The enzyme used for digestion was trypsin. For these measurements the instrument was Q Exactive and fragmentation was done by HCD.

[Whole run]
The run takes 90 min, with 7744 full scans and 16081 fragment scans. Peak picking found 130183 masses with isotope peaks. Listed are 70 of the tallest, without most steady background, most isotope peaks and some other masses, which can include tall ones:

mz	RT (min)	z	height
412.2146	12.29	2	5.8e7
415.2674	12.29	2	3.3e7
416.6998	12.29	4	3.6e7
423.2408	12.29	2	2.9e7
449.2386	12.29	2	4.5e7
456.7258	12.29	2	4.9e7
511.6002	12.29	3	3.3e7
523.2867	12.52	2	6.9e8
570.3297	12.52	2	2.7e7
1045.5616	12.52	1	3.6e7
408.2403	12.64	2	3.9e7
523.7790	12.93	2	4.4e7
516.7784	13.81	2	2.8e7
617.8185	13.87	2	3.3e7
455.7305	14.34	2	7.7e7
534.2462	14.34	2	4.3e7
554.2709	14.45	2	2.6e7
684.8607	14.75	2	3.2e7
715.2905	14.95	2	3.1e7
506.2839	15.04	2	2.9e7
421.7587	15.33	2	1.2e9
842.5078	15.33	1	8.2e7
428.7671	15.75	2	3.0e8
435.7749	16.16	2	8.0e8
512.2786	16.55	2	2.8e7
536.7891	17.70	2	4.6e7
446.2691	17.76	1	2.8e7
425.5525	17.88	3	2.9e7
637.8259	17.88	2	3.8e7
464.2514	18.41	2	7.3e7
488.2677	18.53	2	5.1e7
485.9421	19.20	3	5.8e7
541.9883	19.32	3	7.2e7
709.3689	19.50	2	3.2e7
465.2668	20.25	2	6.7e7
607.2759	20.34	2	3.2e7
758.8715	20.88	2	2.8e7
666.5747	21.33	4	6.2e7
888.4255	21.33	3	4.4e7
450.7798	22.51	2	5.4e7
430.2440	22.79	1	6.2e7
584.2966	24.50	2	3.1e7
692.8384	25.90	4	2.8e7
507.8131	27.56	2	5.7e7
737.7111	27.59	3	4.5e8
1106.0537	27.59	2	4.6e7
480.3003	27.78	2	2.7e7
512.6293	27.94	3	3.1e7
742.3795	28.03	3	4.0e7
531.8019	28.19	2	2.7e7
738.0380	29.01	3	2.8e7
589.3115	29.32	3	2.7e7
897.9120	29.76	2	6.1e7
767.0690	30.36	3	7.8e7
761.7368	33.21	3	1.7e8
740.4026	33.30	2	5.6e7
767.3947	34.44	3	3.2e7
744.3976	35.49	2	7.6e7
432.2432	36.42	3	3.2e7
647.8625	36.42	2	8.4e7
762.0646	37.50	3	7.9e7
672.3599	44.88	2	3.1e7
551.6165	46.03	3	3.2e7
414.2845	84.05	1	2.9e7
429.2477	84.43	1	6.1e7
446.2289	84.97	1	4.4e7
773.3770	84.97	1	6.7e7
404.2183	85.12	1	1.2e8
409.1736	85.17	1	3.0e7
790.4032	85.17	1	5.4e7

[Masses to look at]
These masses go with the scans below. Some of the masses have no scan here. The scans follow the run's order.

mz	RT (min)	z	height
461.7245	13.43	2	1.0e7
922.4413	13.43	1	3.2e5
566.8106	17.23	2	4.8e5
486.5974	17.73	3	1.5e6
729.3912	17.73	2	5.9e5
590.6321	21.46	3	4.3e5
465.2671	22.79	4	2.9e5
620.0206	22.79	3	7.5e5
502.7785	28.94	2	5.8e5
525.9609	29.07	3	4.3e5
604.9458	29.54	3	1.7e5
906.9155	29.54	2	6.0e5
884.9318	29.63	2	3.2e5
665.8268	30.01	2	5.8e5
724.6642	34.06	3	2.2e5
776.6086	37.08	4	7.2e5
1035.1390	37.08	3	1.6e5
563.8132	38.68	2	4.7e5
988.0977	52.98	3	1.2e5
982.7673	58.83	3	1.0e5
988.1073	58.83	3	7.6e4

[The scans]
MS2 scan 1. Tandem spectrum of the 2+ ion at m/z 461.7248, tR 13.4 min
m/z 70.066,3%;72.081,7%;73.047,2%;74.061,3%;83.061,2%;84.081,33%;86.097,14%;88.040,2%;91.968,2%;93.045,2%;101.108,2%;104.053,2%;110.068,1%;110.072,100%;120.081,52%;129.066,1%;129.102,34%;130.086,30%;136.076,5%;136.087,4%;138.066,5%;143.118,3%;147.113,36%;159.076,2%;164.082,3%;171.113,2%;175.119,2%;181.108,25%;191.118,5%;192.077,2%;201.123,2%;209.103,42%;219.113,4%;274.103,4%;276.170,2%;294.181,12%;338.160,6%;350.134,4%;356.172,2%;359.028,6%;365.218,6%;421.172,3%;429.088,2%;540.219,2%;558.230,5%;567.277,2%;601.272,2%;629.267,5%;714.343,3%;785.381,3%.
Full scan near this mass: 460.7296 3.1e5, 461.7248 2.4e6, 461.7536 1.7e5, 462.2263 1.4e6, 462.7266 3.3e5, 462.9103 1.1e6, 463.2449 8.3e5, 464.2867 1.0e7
Hits: {"HAFSDAFK": "99%"}
Annotated peaks: 110.072 Imm-H | 120.081 Imm-F | 209.103 b2 | 147.113 y1 | 129.102 y1-H2O | 84.081 Imm-K-NH3 | 130.086 y1-NH3 | 181.108 a2 | 294.181 y2 | 365.218 y3 | 338.160 b3-H2O | 558.230 b5 | 629.267 b6 | 191.118 internal AF-CO | 219.113 internal AF | 350.134 internal FSD | 274.103 internal SDA | 421.172 internal AFSD | 785.381 y7 | 714.343 y6 | 356.172 b3 | 601.272 a6 | 101.108 Imm-K | 276.170 y2-H2O | 567.277 y5 | 540.219 b5-H2O | 88.040 Imm-D

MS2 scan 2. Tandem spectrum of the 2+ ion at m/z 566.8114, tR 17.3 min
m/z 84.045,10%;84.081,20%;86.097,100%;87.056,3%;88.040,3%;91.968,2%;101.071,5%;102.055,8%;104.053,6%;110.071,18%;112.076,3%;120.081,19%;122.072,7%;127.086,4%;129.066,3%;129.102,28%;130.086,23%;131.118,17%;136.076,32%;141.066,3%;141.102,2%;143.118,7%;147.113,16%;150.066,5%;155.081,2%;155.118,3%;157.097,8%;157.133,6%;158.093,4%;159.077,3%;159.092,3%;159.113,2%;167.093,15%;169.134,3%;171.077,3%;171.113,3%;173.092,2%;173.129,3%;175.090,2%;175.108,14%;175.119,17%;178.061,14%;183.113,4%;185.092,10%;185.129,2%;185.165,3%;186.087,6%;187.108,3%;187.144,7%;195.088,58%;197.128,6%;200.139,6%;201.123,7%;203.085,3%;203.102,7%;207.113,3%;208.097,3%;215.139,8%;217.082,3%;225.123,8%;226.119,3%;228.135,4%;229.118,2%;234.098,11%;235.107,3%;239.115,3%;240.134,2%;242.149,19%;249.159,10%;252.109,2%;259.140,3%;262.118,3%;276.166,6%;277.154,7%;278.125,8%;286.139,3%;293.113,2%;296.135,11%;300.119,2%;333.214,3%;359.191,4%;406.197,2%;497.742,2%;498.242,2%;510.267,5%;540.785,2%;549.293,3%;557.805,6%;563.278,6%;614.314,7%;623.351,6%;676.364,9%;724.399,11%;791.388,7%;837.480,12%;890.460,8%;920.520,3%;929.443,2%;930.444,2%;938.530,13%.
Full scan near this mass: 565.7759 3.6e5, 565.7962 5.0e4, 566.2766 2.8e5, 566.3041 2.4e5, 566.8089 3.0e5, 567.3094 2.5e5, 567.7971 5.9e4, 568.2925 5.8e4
Hits: {"GHTLTLSFTR": "99%"}
Annotated peaks: 86.097 Imm-L/I | 195.088 b2 | 120.081 Imm-F | 110.071 Imm-H | 175.119 y1 | 167.093 a2 | 938.530 y8 | 837.480 y7 | 296.135 b3 | 724.399 y6 | 278.125 b3-H2O | 276.166 y2 | 557.805 prec-H2O++ | 623.351 b6 | 510.267 b5 | 158.093 y1-NH3 | 920.520 y8-H2O | 259.140 y2-NH3

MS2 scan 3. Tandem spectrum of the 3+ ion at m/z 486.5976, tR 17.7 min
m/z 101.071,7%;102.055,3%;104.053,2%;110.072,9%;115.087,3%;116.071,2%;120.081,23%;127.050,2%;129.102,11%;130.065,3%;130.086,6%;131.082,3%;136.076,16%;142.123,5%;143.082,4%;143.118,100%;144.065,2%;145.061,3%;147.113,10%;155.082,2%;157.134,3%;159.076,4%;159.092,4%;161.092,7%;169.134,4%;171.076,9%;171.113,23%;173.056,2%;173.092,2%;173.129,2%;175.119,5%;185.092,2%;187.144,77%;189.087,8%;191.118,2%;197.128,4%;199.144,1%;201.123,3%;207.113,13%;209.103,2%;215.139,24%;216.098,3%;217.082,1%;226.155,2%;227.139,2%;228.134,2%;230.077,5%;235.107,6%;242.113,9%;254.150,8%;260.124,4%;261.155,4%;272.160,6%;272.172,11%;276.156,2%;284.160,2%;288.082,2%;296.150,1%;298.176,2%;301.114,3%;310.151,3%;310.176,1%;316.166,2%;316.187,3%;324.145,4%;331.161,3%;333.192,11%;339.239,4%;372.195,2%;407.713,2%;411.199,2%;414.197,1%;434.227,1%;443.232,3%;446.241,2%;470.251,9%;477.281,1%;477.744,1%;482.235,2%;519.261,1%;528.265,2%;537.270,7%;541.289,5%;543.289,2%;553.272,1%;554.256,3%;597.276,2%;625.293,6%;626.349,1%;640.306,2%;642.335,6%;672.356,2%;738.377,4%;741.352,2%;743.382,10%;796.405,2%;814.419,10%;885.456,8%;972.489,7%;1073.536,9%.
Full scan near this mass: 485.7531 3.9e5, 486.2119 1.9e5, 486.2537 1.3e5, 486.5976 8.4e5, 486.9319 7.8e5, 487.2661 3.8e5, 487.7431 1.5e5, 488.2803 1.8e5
Hits: {"GITITSAATTAHWK": "99%"}
Annotated peaks: 143.118 a2 | 187.144 internal IT-CO | 215.139 internal IT | 171.113 b2 | 129.102 y1-H2O | 333.192 y2 | 743.382 y6 | 814.419 y7 | 147.113 y1 | 1073.536 y10 | 110.072 Imm-H | 470.251 y3 | 171.076 internal TS-H2O | 242.113 internal TSA-H2O | 189.087 internal TS | 254.150 b3-H2O | 885.456 y8 | 161.092 internal TS-CO | 972.489 y9 | 537.270 y10++ | 642.335 y5 | 272.160 b3 | 130.086 y1-NH3 | 541.289 y4 | 159.076 internal SA | 159.092 Imm-W | 197.128 internal IT-H2O | 260.124 internal TSA | 324.145 internal HW | 143.082 internal AA | 316.187 internal TIT | 131.082 internal SA-CO | 310.151 internal TAH | 443.232 y8++ | 115.087 internal AA-CO | 331.161 internal TSAA | 173.092 internal AT | 528.265 y10-H2O++ | 407.713 y7++ | 411.199 internal TTAH | 372.195 y6++ | 209.103 internal AH | 155.082 internal AT-H2O | 796.405 y7-H2O | 298.176 internal TIT-H2O | 316.166 y2-NH3 | 626.349 b7-H2O | 296.150 internal HW-CO | 434.227 y8-H2O++ | 477.744 y9-H2O++

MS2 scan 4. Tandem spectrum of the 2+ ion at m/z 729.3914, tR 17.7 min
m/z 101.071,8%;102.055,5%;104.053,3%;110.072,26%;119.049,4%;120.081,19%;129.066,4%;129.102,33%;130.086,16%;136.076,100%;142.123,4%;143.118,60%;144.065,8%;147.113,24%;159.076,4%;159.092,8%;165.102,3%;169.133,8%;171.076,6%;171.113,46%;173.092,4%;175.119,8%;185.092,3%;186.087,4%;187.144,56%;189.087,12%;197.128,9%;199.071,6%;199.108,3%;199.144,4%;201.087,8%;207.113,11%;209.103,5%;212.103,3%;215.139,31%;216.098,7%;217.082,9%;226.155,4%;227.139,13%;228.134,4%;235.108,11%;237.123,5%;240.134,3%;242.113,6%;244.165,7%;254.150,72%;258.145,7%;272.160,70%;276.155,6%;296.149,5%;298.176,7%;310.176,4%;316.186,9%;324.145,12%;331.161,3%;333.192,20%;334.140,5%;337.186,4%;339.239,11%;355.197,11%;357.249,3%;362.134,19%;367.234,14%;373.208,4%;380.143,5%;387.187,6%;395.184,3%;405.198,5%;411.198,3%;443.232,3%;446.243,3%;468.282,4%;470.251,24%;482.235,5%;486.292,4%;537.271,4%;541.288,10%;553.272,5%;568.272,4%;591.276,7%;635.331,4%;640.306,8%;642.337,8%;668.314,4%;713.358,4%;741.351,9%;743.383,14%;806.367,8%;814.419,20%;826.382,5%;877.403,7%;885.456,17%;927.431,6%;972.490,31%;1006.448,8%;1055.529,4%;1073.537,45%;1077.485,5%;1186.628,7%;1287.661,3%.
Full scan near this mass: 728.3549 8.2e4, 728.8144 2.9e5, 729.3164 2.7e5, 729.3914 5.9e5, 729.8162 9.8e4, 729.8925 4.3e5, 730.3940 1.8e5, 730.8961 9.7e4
The same neutral mass as scan 3, in a different charge state and at about the same time. The peaks in common include scan 3's y5, y6, y7, y8, y8++, y9, y10 and y10++.
Hits: {"GITITSAATTAHWK": "99%"}
Annotated peaks: 254.150 b3-H2O | 272.160 b3 | 143.118 a2 | 187.144 internal IT-CO | 171.113 b2 | 1073.537 y10 | 129.102 y1-H2O | 215.139 internal IT | 972.490 y9 | 110.072 Imm-H | 470.251 y3 | 147.113 y1 | 814.419 y7 | 333.192 y2 | 885.456 y8 | 130.086 y1-NH3 | 743.383 y6 | 367.234 b4-H2O | 324.145 internal HW | 189.087 internal TS | 541.288 y4 | 316.186 internal TIT | 197.128 internal IT-H2O | 159.092 Imm-W | 642.337 y5 | 298.176 internal TIT-H2O | 244.165 a3 | 1186.628 y11 | 171.076 internal TS-H2O | 296.149 internal HW-CO | 209.103 internal AH | 373.208 internal ITSA | 1055.529 y10-H2O | 159.076 internal SA | 468.282 b5-H2O | 173.092 internal AT | 537.271 y10++ | 486.292 b5 | 635.331 y12-H2O++ | 1287.661 y12 | 395.184 internal AHW | 443.232 y8++ | 411.198 internal TTAH | 331.161 internal TSAA
Likely co-fragmented peptide: DTYAEASQWEEK (2+, m/z 728.82): 217.082 b2 | 276.155 y2 | 380.143 b3 | 405.198 y3 | 591.276 y4 | 806.367 y6 | 877.403 y7 | 1006.448 y8 | 1077.485 y9

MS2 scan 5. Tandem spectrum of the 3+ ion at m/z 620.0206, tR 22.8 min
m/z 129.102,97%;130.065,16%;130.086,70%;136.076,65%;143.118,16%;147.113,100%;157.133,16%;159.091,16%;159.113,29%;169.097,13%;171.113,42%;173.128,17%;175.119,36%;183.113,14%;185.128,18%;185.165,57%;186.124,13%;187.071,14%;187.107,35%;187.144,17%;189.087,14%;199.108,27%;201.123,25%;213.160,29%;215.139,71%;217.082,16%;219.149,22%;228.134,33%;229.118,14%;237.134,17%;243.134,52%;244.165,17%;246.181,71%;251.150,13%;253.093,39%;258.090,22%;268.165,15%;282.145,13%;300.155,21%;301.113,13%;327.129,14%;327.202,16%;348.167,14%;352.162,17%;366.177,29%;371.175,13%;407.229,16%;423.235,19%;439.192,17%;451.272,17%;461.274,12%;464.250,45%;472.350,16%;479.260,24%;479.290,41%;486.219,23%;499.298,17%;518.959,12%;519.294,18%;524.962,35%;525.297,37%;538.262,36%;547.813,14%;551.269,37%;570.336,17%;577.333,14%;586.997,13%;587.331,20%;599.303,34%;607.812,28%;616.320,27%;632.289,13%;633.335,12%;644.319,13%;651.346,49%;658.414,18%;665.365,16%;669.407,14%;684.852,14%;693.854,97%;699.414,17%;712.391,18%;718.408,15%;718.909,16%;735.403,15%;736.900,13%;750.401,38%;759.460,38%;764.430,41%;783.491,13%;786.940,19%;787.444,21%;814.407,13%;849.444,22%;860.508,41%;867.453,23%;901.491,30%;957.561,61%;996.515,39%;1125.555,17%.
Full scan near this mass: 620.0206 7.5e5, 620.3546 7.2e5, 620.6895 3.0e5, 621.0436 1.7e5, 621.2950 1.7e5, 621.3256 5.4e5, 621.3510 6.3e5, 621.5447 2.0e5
Hits: {"VSVHDIIHPTTGELIVK": "99%"}
Annotated peaks: 147.113 y1 | 693.854 b13++ | 129.102 y1-H2O | 246.181 y2 | 130.086 y1-NH3 | 957.561 y9 | 651.346 b6 | 764.430 b7 | 860.508 y8 | 759.460 y7 | 750.401 b14++ | 525.297 y14+++ isotope | 538.262 b5 | 187.107 b2 | 524.962 y14+++ | 599.303 internal PTTGEL | 901.491 b8 | 159.113 a2 | 366.177 internal HDI | 479.260 internal HDII | 486.219 internal PTTGE | 300.155 internal PTT | 787.444 y14++ isotope | 587.331 y16+++ isotope | 423.235 b4 | 786.940 y14++ | 658.414 y6 | 439.192 internal SVHD | 352.162 internal VHD | 472.350 y4 | 718.909 y13++ isotope | 268.165 b3-H2O | 718.408 y13++ | 547.813 y10++ | 684.852 b13-H2O++ | 282.145 internal PTT-H2O | 586.997 y16+++ | 169.097 b2-H2O | 633.335 b6-H2O

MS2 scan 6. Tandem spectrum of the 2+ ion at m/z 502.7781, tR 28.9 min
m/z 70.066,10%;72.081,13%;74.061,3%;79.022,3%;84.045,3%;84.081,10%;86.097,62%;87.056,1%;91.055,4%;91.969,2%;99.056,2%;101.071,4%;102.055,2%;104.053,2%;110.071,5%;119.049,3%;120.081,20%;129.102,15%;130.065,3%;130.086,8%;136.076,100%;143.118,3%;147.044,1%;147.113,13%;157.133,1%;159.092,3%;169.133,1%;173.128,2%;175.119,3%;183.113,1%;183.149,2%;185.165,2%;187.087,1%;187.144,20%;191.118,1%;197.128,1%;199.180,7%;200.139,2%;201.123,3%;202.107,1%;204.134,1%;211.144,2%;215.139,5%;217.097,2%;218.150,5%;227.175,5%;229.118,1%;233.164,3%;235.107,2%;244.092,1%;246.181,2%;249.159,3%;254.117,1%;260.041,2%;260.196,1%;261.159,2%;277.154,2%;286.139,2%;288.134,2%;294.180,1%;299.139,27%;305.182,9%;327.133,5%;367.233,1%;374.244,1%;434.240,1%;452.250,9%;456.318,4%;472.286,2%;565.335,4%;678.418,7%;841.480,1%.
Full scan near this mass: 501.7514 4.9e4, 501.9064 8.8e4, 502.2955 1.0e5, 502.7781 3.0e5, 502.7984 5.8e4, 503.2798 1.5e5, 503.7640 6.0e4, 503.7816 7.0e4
Hits: {"YYLIFSAK": "99%"}
Annotated peaks: 136.076 Imm-Y | 86.097 Imm-L/I | 299.139 a2 | 120.081 Imm-F | 129.102 y1-H2O | 147.113 y1 | 84.081 Imm-K-NH3 | 305.182 y3 | 452.250 y4 | 130.086 y1-NH3 | 678.418 y6 | 199.180 internal LI-CO | 327.133 b2 | 227.175 internal LI | 218.150 y2 | 565.335 y5 | 233.164 internal IF-CO | 201.123 y2-NH3 | 249.159 internal YL-CO | 235.107 internal FS | 277.154 internal YL | 200.139 y2-H2O | 217.097 internal FS-H2O | 261.159 internal IF | 434.240 y4-H2O | 841.480 y7 | 374.244 internal LIF

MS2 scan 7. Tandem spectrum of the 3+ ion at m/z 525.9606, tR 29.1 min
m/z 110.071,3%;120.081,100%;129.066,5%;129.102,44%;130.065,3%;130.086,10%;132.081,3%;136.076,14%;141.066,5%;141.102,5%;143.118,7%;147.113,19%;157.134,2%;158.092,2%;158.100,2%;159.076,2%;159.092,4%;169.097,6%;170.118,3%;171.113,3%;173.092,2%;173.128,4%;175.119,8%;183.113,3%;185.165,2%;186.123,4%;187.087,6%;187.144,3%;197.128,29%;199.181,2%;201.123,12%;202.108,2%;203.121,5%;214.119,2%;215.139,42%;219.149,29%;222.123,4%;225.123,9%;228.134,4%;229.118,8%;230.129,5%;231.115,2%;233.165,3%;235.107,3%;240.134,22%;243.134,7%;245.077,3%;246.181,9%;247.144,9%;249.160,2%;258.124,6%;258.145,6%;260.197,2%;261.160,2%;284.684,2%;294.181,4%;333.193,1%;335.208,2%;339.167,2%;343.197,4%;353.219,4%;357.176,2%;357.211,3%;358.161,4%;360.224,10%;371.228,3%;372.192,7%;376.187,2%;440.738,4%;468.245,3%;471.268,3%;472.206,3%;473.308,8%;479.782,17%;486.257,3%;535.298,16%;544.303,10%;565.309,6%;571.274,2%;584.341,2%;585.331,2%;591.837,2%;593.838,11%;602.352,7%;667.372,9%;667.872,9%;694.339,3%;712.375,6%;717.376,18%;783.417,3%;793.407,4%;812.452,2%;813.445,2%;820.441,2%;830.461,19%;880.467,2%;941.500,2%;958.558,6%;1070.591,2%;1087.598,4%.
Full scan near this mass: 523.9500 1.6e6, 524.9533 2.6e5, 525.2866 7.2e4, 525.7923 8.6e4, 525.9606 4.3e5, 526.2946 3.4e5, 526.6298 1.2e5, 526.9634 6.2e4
Hits: {"ELFVEKLDEINVK": "99%"}
Annotated peaks: 120.081 Imm-F | 129.102 y1-H2O | 215.139 a2 | 219.149 internal FV-CO | 240.134 internal EK-H2O | 830.461 y7 | 147.113 y1 | 717.376 y6 | 479.782 y8++ | 535.298 y9-H2O++ | 201.123 internal VE-CO | 593.838 y10++ | 544.303 y9++ | 130.086 y1-NH3 | 360.224 y3 | 667.872 y11++ isotope | 247.144 internal FV | 246.181 y2 | 667.372 y11++ | 225.123 b2-H2O | 229.118 internal VE | 473.308 y4 | 602.352 y5 | 372.192 b3-H2O | 243.134 b2 | 258.145 internal EK | 958.558 y8 | 343.197 y3-NH3 | 358.161 internal LDE | 186.123 internal NV-CO | 228.134 internal IN | 1087.598 y9 | 353.219 internal EKL-H2O | 371.228 internal EKL | 233.165 internal LF-CO | 245.077 internal DE | 357.211 internal VEK | 486.257 internal EKLD | 472.206 internal DEIN | 376.187 internal FVE | 214.119 internal NV | 357.176 internal EIN | 261.160 internal LF | 812.452 y7-H2O | 339.167 internal EIN-H2O | 584.341 y5-H2O

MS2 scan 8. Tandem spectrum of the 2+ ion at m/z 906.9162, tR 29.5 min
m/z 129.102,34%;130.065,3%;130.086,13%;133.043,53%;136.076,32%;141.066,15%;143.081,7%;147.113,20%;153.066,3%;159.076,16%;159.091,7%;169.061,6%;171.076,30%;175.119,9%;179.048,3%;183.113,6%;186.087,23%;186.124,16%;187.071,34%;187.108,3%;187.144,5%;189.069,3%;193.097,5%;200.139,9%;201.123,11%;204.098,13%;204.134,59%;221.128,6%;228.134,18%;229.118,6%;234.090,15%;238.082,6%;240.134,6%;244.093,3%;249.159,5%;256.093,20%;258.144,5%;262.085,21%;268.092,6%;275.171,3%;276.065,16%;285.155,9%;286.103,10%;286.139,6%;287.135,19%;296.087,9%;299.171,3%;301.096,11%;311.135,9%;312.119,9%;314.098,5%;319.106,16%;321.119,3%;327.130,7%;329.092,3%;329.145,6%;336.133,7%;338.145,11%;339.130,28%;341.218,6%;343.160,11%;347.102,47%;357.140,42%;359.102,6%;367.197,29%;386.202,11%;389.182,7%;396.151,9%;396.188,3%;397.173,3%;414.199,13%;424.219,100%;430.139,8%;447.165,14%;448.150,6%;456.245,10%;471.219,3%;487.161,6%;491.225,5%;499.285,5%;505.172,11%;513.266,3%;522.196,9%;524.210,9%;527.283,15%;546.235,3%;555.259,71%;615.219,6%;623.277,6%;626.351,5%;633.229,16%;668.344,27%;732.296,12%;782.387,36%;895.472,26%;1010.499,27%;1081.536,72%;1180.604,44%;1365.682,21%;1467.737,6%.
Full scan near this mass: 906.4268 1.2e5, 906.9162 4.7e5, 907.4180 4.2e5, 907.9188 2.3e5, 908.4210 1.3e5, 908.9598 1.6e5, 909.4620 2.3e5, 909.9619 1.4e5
Hits: {"ADC(+57.02)TGQVADINLMGYGK": "99%"}
Annotated peaks: 424.219 y4 | 1081.536 y10 | 555.259 y5 | 204.134 y2 | 133.043 Imm-C(cam) | 347.102 b3 | 1180.604 y11 | 782.387 y7 | 129.102 y1-H2O | 187.071 b2 | 136.076 Imm-Y | 367.197 y3 | 668.344 y6 | 1010.499 y9 | 895.472 y8 | 186.087 internal GQ | 262.085 internal C(+57.02)T | 1365.682 y13 | 147.113 y1 | 287.135 internal TGQ | 228.134 internal QV | 319.106 a3 | 186.124 y2-H2O | 159.076 a2 | 633.229 b6 | 276.065 internal DC(+57.02) | 234.090 internal C(+57.02)T-CO | 447.165 internal C(+57.02)TGQ | 414.199 internal QVAD | 130.086 y1-NH3 | 732.296 b7 | 343.160 internal DIN | 201.123 internal DI-CO | 386.202 internal TGQV | 505.172 b5 | 456.245 internal DINL | 285.155 internal GQV | 200.139 internal QV-CO | 430.139 b4-H2O | 615.219 b6-H2O | 341.218 internal INL | 448.150 b4 | 229.118 internal DI | 487.161 b5-H2O | 286.139 internal VAD | 169.061 b2-H2O | 329.092 b3-H2O | 299.171 internal QVA | 187.108 y2-NH3 | 189.069 internal MG

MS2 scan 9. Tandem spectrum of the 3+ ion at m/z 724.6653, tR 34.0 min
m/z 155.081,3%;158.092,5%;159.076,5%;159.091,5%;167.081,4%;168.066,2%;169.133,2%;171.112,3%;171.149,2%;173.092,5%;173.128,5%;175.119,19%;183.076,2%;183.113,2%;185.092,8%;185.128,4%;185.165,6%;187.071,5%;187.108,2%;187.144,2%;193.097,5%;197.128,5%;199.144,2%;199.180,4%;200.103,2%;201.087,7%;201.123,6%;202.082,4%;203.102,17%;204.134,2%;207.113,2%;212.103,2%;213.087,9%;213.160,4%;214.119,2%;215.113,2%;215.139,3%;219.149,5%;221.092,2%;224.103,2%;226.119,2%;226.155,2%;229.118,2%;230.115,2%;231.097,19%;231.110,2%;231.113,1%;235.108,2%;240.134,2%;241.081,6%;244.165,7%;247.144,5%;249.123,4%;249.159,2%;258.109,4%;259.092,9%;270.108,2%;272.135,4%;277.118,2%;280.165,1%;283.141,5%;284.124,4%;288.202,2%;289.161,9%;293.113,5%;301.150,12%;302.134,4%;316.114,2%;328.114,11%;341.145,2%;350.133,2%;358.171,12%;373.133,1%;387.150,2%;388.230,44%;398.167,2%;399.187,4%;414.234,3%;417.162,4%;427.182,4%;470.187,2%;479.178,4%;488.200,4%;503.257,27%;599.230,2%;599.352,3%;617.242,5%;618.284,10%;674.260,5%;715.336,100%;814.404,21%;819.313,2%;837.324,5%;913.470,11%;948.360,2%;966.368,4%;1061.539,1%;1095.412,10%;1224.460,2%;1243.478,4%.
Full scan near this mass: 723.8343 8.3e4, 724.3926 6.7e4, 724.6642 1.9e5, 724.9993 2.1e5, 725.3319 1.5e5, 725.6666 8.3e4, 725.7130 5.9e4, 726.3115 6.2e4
Hits: {"TEADAEGYEEFVVPDDIGGR via the M+3 peak": "99%"}
Annotated peaks: 175.119 y1 | 231.097 b2 | 203.102 a2 | 328.114 internal PDD | 1095.412 b10 | 213.087 b2-H2O | 289.161 y3 | 158.092 y1-NH3 | 617.242 b6 | 837.324 b8 | 674.260 b7 | 258.109 internal ADA | 417.162 b4 | 966.368 b9 | 284.124 b3-H2O | 479.178 internal EGYE | 272.135 y3-NH3 | 302.134 b3 | 488.200 b5 | 427.182 internal VPDD | 470.187 b5-H2O | 599.230 b6-H2O | 387.150 internal EADA | 316.114 internal EAD | 350.133 internal EGY | 948.360 b9-H2O | 1224.460 b11-H2O | 819.313 b8-H2O | 215.113 y2-NH3 | 373.133 internal DAEG

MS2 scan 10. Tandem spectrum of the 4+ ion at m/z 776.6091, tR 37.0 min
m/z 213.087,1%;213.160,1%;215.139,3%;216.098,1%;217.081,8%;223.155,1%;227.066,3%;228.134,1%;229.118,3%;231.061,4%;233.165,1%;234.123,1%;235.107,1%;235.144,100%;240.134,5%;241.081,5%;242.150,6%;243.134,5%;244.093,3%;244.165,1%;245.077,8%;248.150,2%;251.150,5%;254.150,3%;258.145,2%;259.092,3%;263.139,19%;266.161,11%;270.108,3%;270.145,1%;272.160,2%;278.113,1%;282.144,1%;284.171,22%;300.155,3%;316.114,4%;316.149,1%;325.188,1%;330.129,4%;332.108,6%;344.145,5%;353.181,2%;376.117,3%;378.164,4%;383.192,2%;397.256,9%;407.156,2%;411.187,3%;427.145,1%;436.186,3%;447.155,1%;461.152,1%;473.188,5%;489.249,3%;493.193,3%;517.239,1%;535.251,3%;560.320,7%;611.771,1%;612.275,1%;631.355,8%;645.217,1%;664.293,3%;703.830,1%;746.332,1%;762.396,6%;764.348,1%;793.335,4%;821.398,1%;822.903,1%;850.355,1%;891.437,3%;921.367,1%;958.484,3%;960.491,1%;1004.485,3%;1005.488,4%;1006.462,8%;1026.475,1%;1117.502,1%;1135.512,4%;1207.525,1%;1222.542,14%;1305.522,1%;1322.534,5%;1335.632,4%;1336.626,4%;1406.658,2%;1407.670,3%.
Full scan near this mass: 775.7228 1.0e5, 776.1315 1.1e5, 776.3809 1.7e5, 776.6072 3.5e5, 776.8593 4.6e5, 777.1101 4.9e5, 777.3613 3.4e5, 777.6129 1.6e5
Hits: {"YVDDLEKYNEEEGLALSEDEMAYLHK": "99%"}
Annotated peaks: 235.144 a2 | 284.171 y2 | 263.139 b2 | 1222.542 y10 | 266.161 y2-H2O | 397.256 y3 | 631.355 y5 | 1006.462 y8 | 245.077 internal ED | 217.081 internal SE | 560.320 y4 | 762.396 y6 | 242.150 internal GLA | 332.108 internal SED | 251.150 internal LH | 344.145 internal DDL | 241.081 internal EE-H2O | 473.188 internal DDLE | 243.134 internal LE | 240.134 internal EK-H2O | 1336.626 y11 isotope | 231.061 internal DD | 1135.512 y9 | 378.164 b3 | 1335.632 y11 | 316.114 internal EEG | 330.129 internal VDD | 493.193 b4 | 215.139 internal LE-CO | 254.150 internal ALS-H2O | 891.437 y7 | 227.066 internal ED-H2O | 259.092 internal EE | 244.093 internal NE | 1407.670 y12 isotope | 300.155 internal EGL | 229.118 internal DL | 376.117 internal DEM | 535.251 internal EKYN | 1406.658 y12 | 407.156 internal YNE | 272.160 internal ALS | 258.145 internal EK | 282.144 internal EGL-H2O | 216.098 internal NE-CO | 235.107 internal AY | 612.275 y10++ isotope | 223.155 internal LH-CO | 703.830 y12++ | 461.152 internal SEDE | 447.155 internal DEMA | 611.771 y10++ | 1026.475 b8 | 1117.502 y9-H2O | 278.113 internal YN

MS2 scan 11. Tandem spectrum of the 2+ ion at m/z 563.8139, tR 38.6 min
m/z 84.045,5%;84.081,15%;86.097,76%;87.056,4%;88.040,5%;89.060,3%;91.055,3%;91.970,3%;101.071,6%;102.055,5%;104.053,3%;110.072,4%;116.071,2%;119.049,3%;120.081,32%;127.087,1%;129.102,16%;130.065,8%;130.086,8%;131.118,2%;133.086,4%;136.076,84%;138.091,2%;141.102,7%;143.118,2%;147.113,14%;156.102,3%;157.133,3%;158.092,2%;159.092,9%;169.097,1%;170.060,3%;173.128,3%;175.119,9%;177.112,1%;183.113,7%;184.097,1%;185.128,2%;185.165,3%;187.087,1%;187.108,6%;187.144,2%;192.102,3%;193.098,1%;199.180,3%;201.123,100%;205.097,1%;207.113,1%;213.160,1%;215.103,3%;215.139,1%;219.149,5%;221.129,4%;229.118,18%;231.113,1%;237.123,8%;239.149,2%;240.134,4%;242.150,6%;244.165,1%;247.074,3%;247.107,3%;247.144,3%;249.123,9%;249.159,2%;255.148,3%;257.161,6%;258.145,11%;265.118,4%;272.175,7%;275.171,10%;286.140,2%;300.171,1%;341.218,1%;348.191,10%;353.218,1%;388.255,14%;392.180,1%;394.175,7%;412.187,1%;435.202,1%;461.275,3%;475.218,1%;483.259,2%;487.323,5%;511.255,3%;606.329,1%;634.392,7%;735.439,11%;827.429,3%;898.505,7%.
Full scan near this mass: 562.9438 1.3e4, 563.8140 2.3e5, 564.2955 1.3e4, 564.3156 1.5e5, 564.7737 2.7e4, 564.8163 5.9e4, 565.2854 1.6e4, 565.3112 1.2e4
Hits: {"DLYTFVLQK": "99%"}
Annotated peaks: 201.123 a2 | 136.076 Imm-Y | 86.097 Imm-L/I | 120.081 Imm-F | 229.118 b2 | 129.102 y1-H2O | 84.081 Imm-K-NH3 | 388.255 y3 | 147.113 y1 | 258.145 y2-NH3 | 735.439 y6 | 348.191 internal TFV | 275.171 y2 | 249.123 internal TF | 130.086 y1-NH3 | 237.123 internal YT-CO | 634.392 y5 | 394.175 internal YTF-H2O | 898.505 y7 | 257.161 y2-H2O | 242.150 internal LQ | 101.071 Imm-Q | 487.323 y4 | 84.045 Imm-Q-NH3 | 219.149 internal FV-CO | 88.040 a1 | 265.118 internal YT | 221.129 internal TF-CO | 247.144 internal FV | 511.255 internal YTFV | 461.275 internal TFVL | 185.165 internal VL-CO | 247.107 internal YT-H2O | 244.165 y4++ | 475.218 b4-H2O | 231.113 internal TF-H2O | 392.180 b3 | 213.160 internal VL | 412.187 internal YTF | 341.218 internal VLQ

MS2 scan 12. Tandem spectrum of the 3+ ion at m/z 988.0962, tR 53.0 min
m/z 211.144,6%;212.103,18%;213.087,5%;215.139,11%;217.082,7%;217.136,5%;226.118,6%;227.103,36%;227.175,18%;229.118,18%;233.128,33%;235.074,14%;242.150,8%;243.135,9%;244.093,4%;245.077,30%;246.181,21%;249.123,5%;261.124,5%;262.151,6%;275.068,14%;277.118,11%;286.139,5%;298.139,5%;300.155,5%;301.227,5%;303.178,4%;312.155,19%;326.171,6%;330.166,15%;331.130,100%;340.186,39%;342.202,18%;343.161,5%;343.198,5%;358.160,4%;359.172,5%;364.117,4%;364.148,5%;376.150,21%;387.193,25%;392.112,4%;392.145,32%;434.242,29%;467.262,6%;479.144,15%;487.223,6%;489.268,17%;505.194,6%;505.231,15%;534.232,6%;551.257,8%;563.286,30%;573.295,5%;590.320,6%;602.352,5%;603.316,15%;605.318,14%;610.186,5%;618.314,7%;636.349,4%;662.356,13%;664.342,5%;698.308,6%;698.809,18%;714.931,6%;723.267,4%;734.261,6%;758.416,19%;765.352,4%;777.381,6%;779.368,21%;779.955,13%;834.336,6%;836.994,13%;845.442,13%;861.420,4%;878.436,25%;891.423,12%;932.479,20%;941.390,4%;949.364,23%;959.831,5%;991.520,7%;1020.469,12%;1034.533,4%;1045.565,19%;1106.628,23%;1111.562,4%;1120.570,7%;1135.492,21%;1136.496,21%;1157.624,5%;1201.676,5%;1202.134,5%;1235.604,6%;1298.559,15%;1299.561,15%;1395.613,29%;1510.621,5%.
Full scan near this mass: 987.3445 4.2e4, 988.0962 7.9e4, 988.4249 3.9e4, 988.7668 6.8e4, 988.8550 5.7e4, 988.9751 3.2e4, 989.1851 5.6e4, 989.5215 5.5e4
Hits: {"LLDEFPELM(+15.99)SMEDPYDENDVEGMVK via the M+1 peak": "50%", "LLDEFPELMSM(+15.99)EDPYDENDVEGMVK via the M+1 peak": "50%"}
Annotated peaks for the leading candidate: 563.286 y5 | 1395.613 y12 | 434.242 y4 | 246.181 y2 | 1136.496 y10 isotope | 1135.492 y10 | 698.809 y12++ isotope | 227.175 b2 | 342.202 b3 | 1299.561 y11 isotope | 1298.559 y11 | 662.356 y6 | 1020.469 y9 | 891.423 y8 | 618.314 b5 | 698.308 y12++ | 777.381 y7 | 590.320 a5

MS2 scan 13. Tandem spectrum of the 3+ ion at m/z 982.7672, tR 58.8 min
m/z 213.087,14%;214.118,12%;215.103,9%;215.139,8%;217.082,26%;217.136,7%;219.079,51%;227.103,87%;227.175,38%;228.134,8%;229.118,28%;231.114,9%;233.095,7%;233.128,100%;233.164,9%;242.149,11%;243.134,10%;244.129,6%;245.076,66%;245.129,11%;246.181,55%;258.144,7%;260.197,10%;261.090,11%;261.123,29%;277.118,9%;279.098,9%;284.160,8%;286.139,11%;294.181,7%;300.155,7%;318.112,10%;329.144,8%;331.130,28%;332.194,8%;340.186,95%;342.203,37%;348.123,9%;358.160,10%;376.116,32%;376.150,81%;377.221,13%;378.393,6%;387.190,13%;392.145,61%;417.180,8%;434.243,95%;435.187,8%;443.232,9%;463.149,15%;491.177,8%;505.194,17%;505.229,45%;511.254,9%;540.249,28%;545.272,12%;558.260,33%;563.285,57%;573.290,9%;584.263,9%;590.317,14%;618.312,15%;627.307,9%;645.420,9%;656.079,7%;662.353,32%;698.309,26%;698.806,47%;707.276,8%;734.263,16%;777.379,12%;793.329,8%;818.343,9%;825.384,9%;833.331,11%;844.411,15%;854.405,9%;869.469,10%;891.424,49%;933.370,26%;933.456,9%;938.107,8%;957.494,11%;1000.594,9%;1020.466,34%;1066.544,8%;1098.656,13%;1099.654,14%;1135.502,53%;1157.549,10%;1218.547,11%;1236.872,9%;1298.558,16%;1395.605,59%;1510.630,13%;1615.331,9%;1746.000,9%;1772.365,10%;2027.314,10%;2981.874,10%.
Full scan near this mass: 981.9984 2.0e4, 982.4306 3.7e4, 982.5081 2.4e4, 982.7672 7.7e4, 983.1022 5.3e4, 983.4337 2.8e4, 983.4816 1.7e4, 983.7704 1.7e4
Hits: {"LLDEFPELMSMEDPYDENDVEGMVK via the M+1 peak": "99%"}
Annotated peaks: 340.186 internal PEL | 434.243 y4 | 376.150 internal DPY | 392.145 internal DEF | 1395.605 y12 | 563.285 y5 | 246.181 y2 | 1135.502 y10 | 891.424 y8 | 698.806 y12++ isotope | 505.229 internal LDEF | 227.175 b2 | 342.203 b3 | 1020.466 y9 | 558.260 internal PELMS | 376.116 internal MED | 662.353 y6 | 698.309 y12++ | 505.194 internal EDPY | 1298.558 y11 | 734.263 internal PYDEND | 618.312 b5 | 844.411 b7 | 463.149 internal SMED | 590.317 a5 | 1510.630 y13 | 377.221 y3 | 545.272 y5-H2O | 777.379 y7 | 286.139 internal VEG | 957.494 b8 | 1157.549 b10-H2O | 358.160 internal LDE | 318.112 internal EGM | 348.123 internal SME | 491.177 internal DPYD | 329.144 internal NDV | 417.180 internal VEGM

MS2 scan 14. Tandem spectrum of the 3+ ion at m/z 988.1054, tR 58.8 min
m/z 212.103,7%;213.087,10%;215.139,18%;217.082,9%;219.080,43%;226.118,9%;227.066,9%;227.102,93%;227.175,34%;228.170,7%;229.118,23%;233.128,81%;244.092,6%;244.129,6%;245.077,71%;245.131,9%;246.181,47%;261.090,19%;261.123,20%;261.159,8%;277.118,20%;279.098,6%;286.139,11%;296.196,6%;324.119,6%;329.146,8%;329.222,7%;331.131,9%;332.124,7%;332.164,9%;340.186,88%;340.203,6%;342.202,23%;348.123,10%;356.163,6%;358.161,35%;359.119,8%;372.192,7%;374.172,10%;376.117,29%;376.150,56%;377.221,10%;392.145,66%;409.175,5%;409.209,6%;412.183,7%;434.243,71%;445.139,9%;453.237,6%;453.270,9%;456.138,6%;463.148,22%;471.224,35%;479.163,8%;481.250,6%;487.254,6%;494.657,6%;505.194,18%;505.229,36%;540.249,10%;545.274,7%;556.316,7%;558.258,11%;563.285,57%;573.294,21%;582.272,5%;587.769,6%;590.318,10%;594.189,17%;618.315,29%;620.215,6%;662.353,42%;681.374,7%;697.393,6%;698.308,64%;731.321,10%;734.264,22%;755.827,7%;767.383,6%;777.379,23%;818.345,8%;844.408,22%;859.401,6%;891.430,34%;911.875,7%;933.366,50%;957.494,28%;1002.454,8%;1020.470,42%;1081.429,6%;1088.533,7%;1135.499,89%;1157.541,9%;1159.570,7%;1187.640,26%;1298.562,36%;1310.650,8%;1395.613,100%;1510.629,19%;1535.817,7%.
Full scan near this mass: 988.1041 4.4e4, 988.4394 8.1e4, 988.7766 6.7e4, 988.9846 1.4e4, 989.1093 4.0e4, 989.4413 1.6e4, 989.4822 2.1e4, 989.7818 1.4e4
Hits: {"LLDEFPELMSM(+15.99)EDPYDENDVEGMVK via the M+1 peak": "85%", "LLDEFPELM(+15.99)SMEDPYDENDVEGMVK via the M+1 peak": "15%"}
Annotated peaks for the leading candidate: 1395.613 y12 | 1135.499 y10 | 340.186 internal PEL | 434.243 y4 | 392.145 internal DEF | 698.308 y12++ | 563.285 y5 | 376.150 internal DPY | 246.181 y2 | 662.353 y6 | 1020.470 y9 | 505.229 internal LDEF | 1298.562 y11 | 358.161 internal LDE | 471.224 internal PELM | 891.430 y8 | 227.175 b2 | 618.315 b5 | 957.494 b8 | 342.202 b3 | 777.379 y7 | 844.408 b7 | 734.264 internal PYDEND | 1510.629 y13 | 505.194 internal EDPY | 558.258 internal PELMS | 286.139 internal VEG | 590.318 a5 | 377.221 y3 | 374.172 internal EFP | 332.164 internal LMS | 1157.541 b10-H2O | 1002.454 y9-H2O | 329.146 internal NDV | 359.119 internal DEN | 1088.533 b9 | 545.274 y5-H2O | 755.827 y13++ | 228.170 y2-H2O | 487.254 internal FPEL | 356.163 internal EFP-H2O | 453.237 b4-H2O

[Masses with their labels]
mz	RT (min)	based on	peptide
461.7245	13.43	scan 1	HAFSDAFK
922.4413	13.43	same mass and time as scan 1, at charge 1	HAFSDAFK
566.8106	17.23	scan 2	GHTLTLSFTR
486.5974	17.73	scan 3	GITITSAATTAHWK
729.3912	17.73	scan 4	GITITSAATTAHWK
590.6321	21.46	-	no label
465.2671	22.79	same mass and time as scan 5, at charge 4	VSVHDIIHPTTGELIVK
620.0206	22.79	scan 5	VSVHDIIHPTTGELIVK
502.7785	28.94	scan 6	YYLIFSAK
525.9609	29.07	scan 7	ELFVEKLDEINVK
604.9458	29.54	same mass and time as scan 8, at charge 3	ADC(+57.02)TGQVADINLMGYGK
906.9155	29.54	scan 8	ADC(+57.02)TGQVADINLMGYGK
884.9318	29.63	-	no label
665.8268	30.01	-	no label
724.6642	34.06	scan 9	TEADAEGYEEFVVPDDIGGR via the M+3 peak
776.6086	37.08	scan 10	YVDDLEKYNEEEGLALSEDEMAYLHK
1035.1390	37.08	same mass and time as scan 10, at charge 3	YVDDLEKYNEEEGLALSEDEMAYLHK
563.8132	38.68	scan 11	DLYTFVLQK
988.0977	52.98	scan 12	LLDEFPELM(+15.99)SMEDPYDENDVEGMVK via the M+1 peak (site uncertain)
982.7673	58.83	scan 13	LLDEFPELMSMEDPYDENDVEGMVK via the M+1 peak
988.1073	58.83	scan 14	LLDEFPELMSM(+15.99)EDPYDENDVEGMVK via the M+1 peak (site uncertain)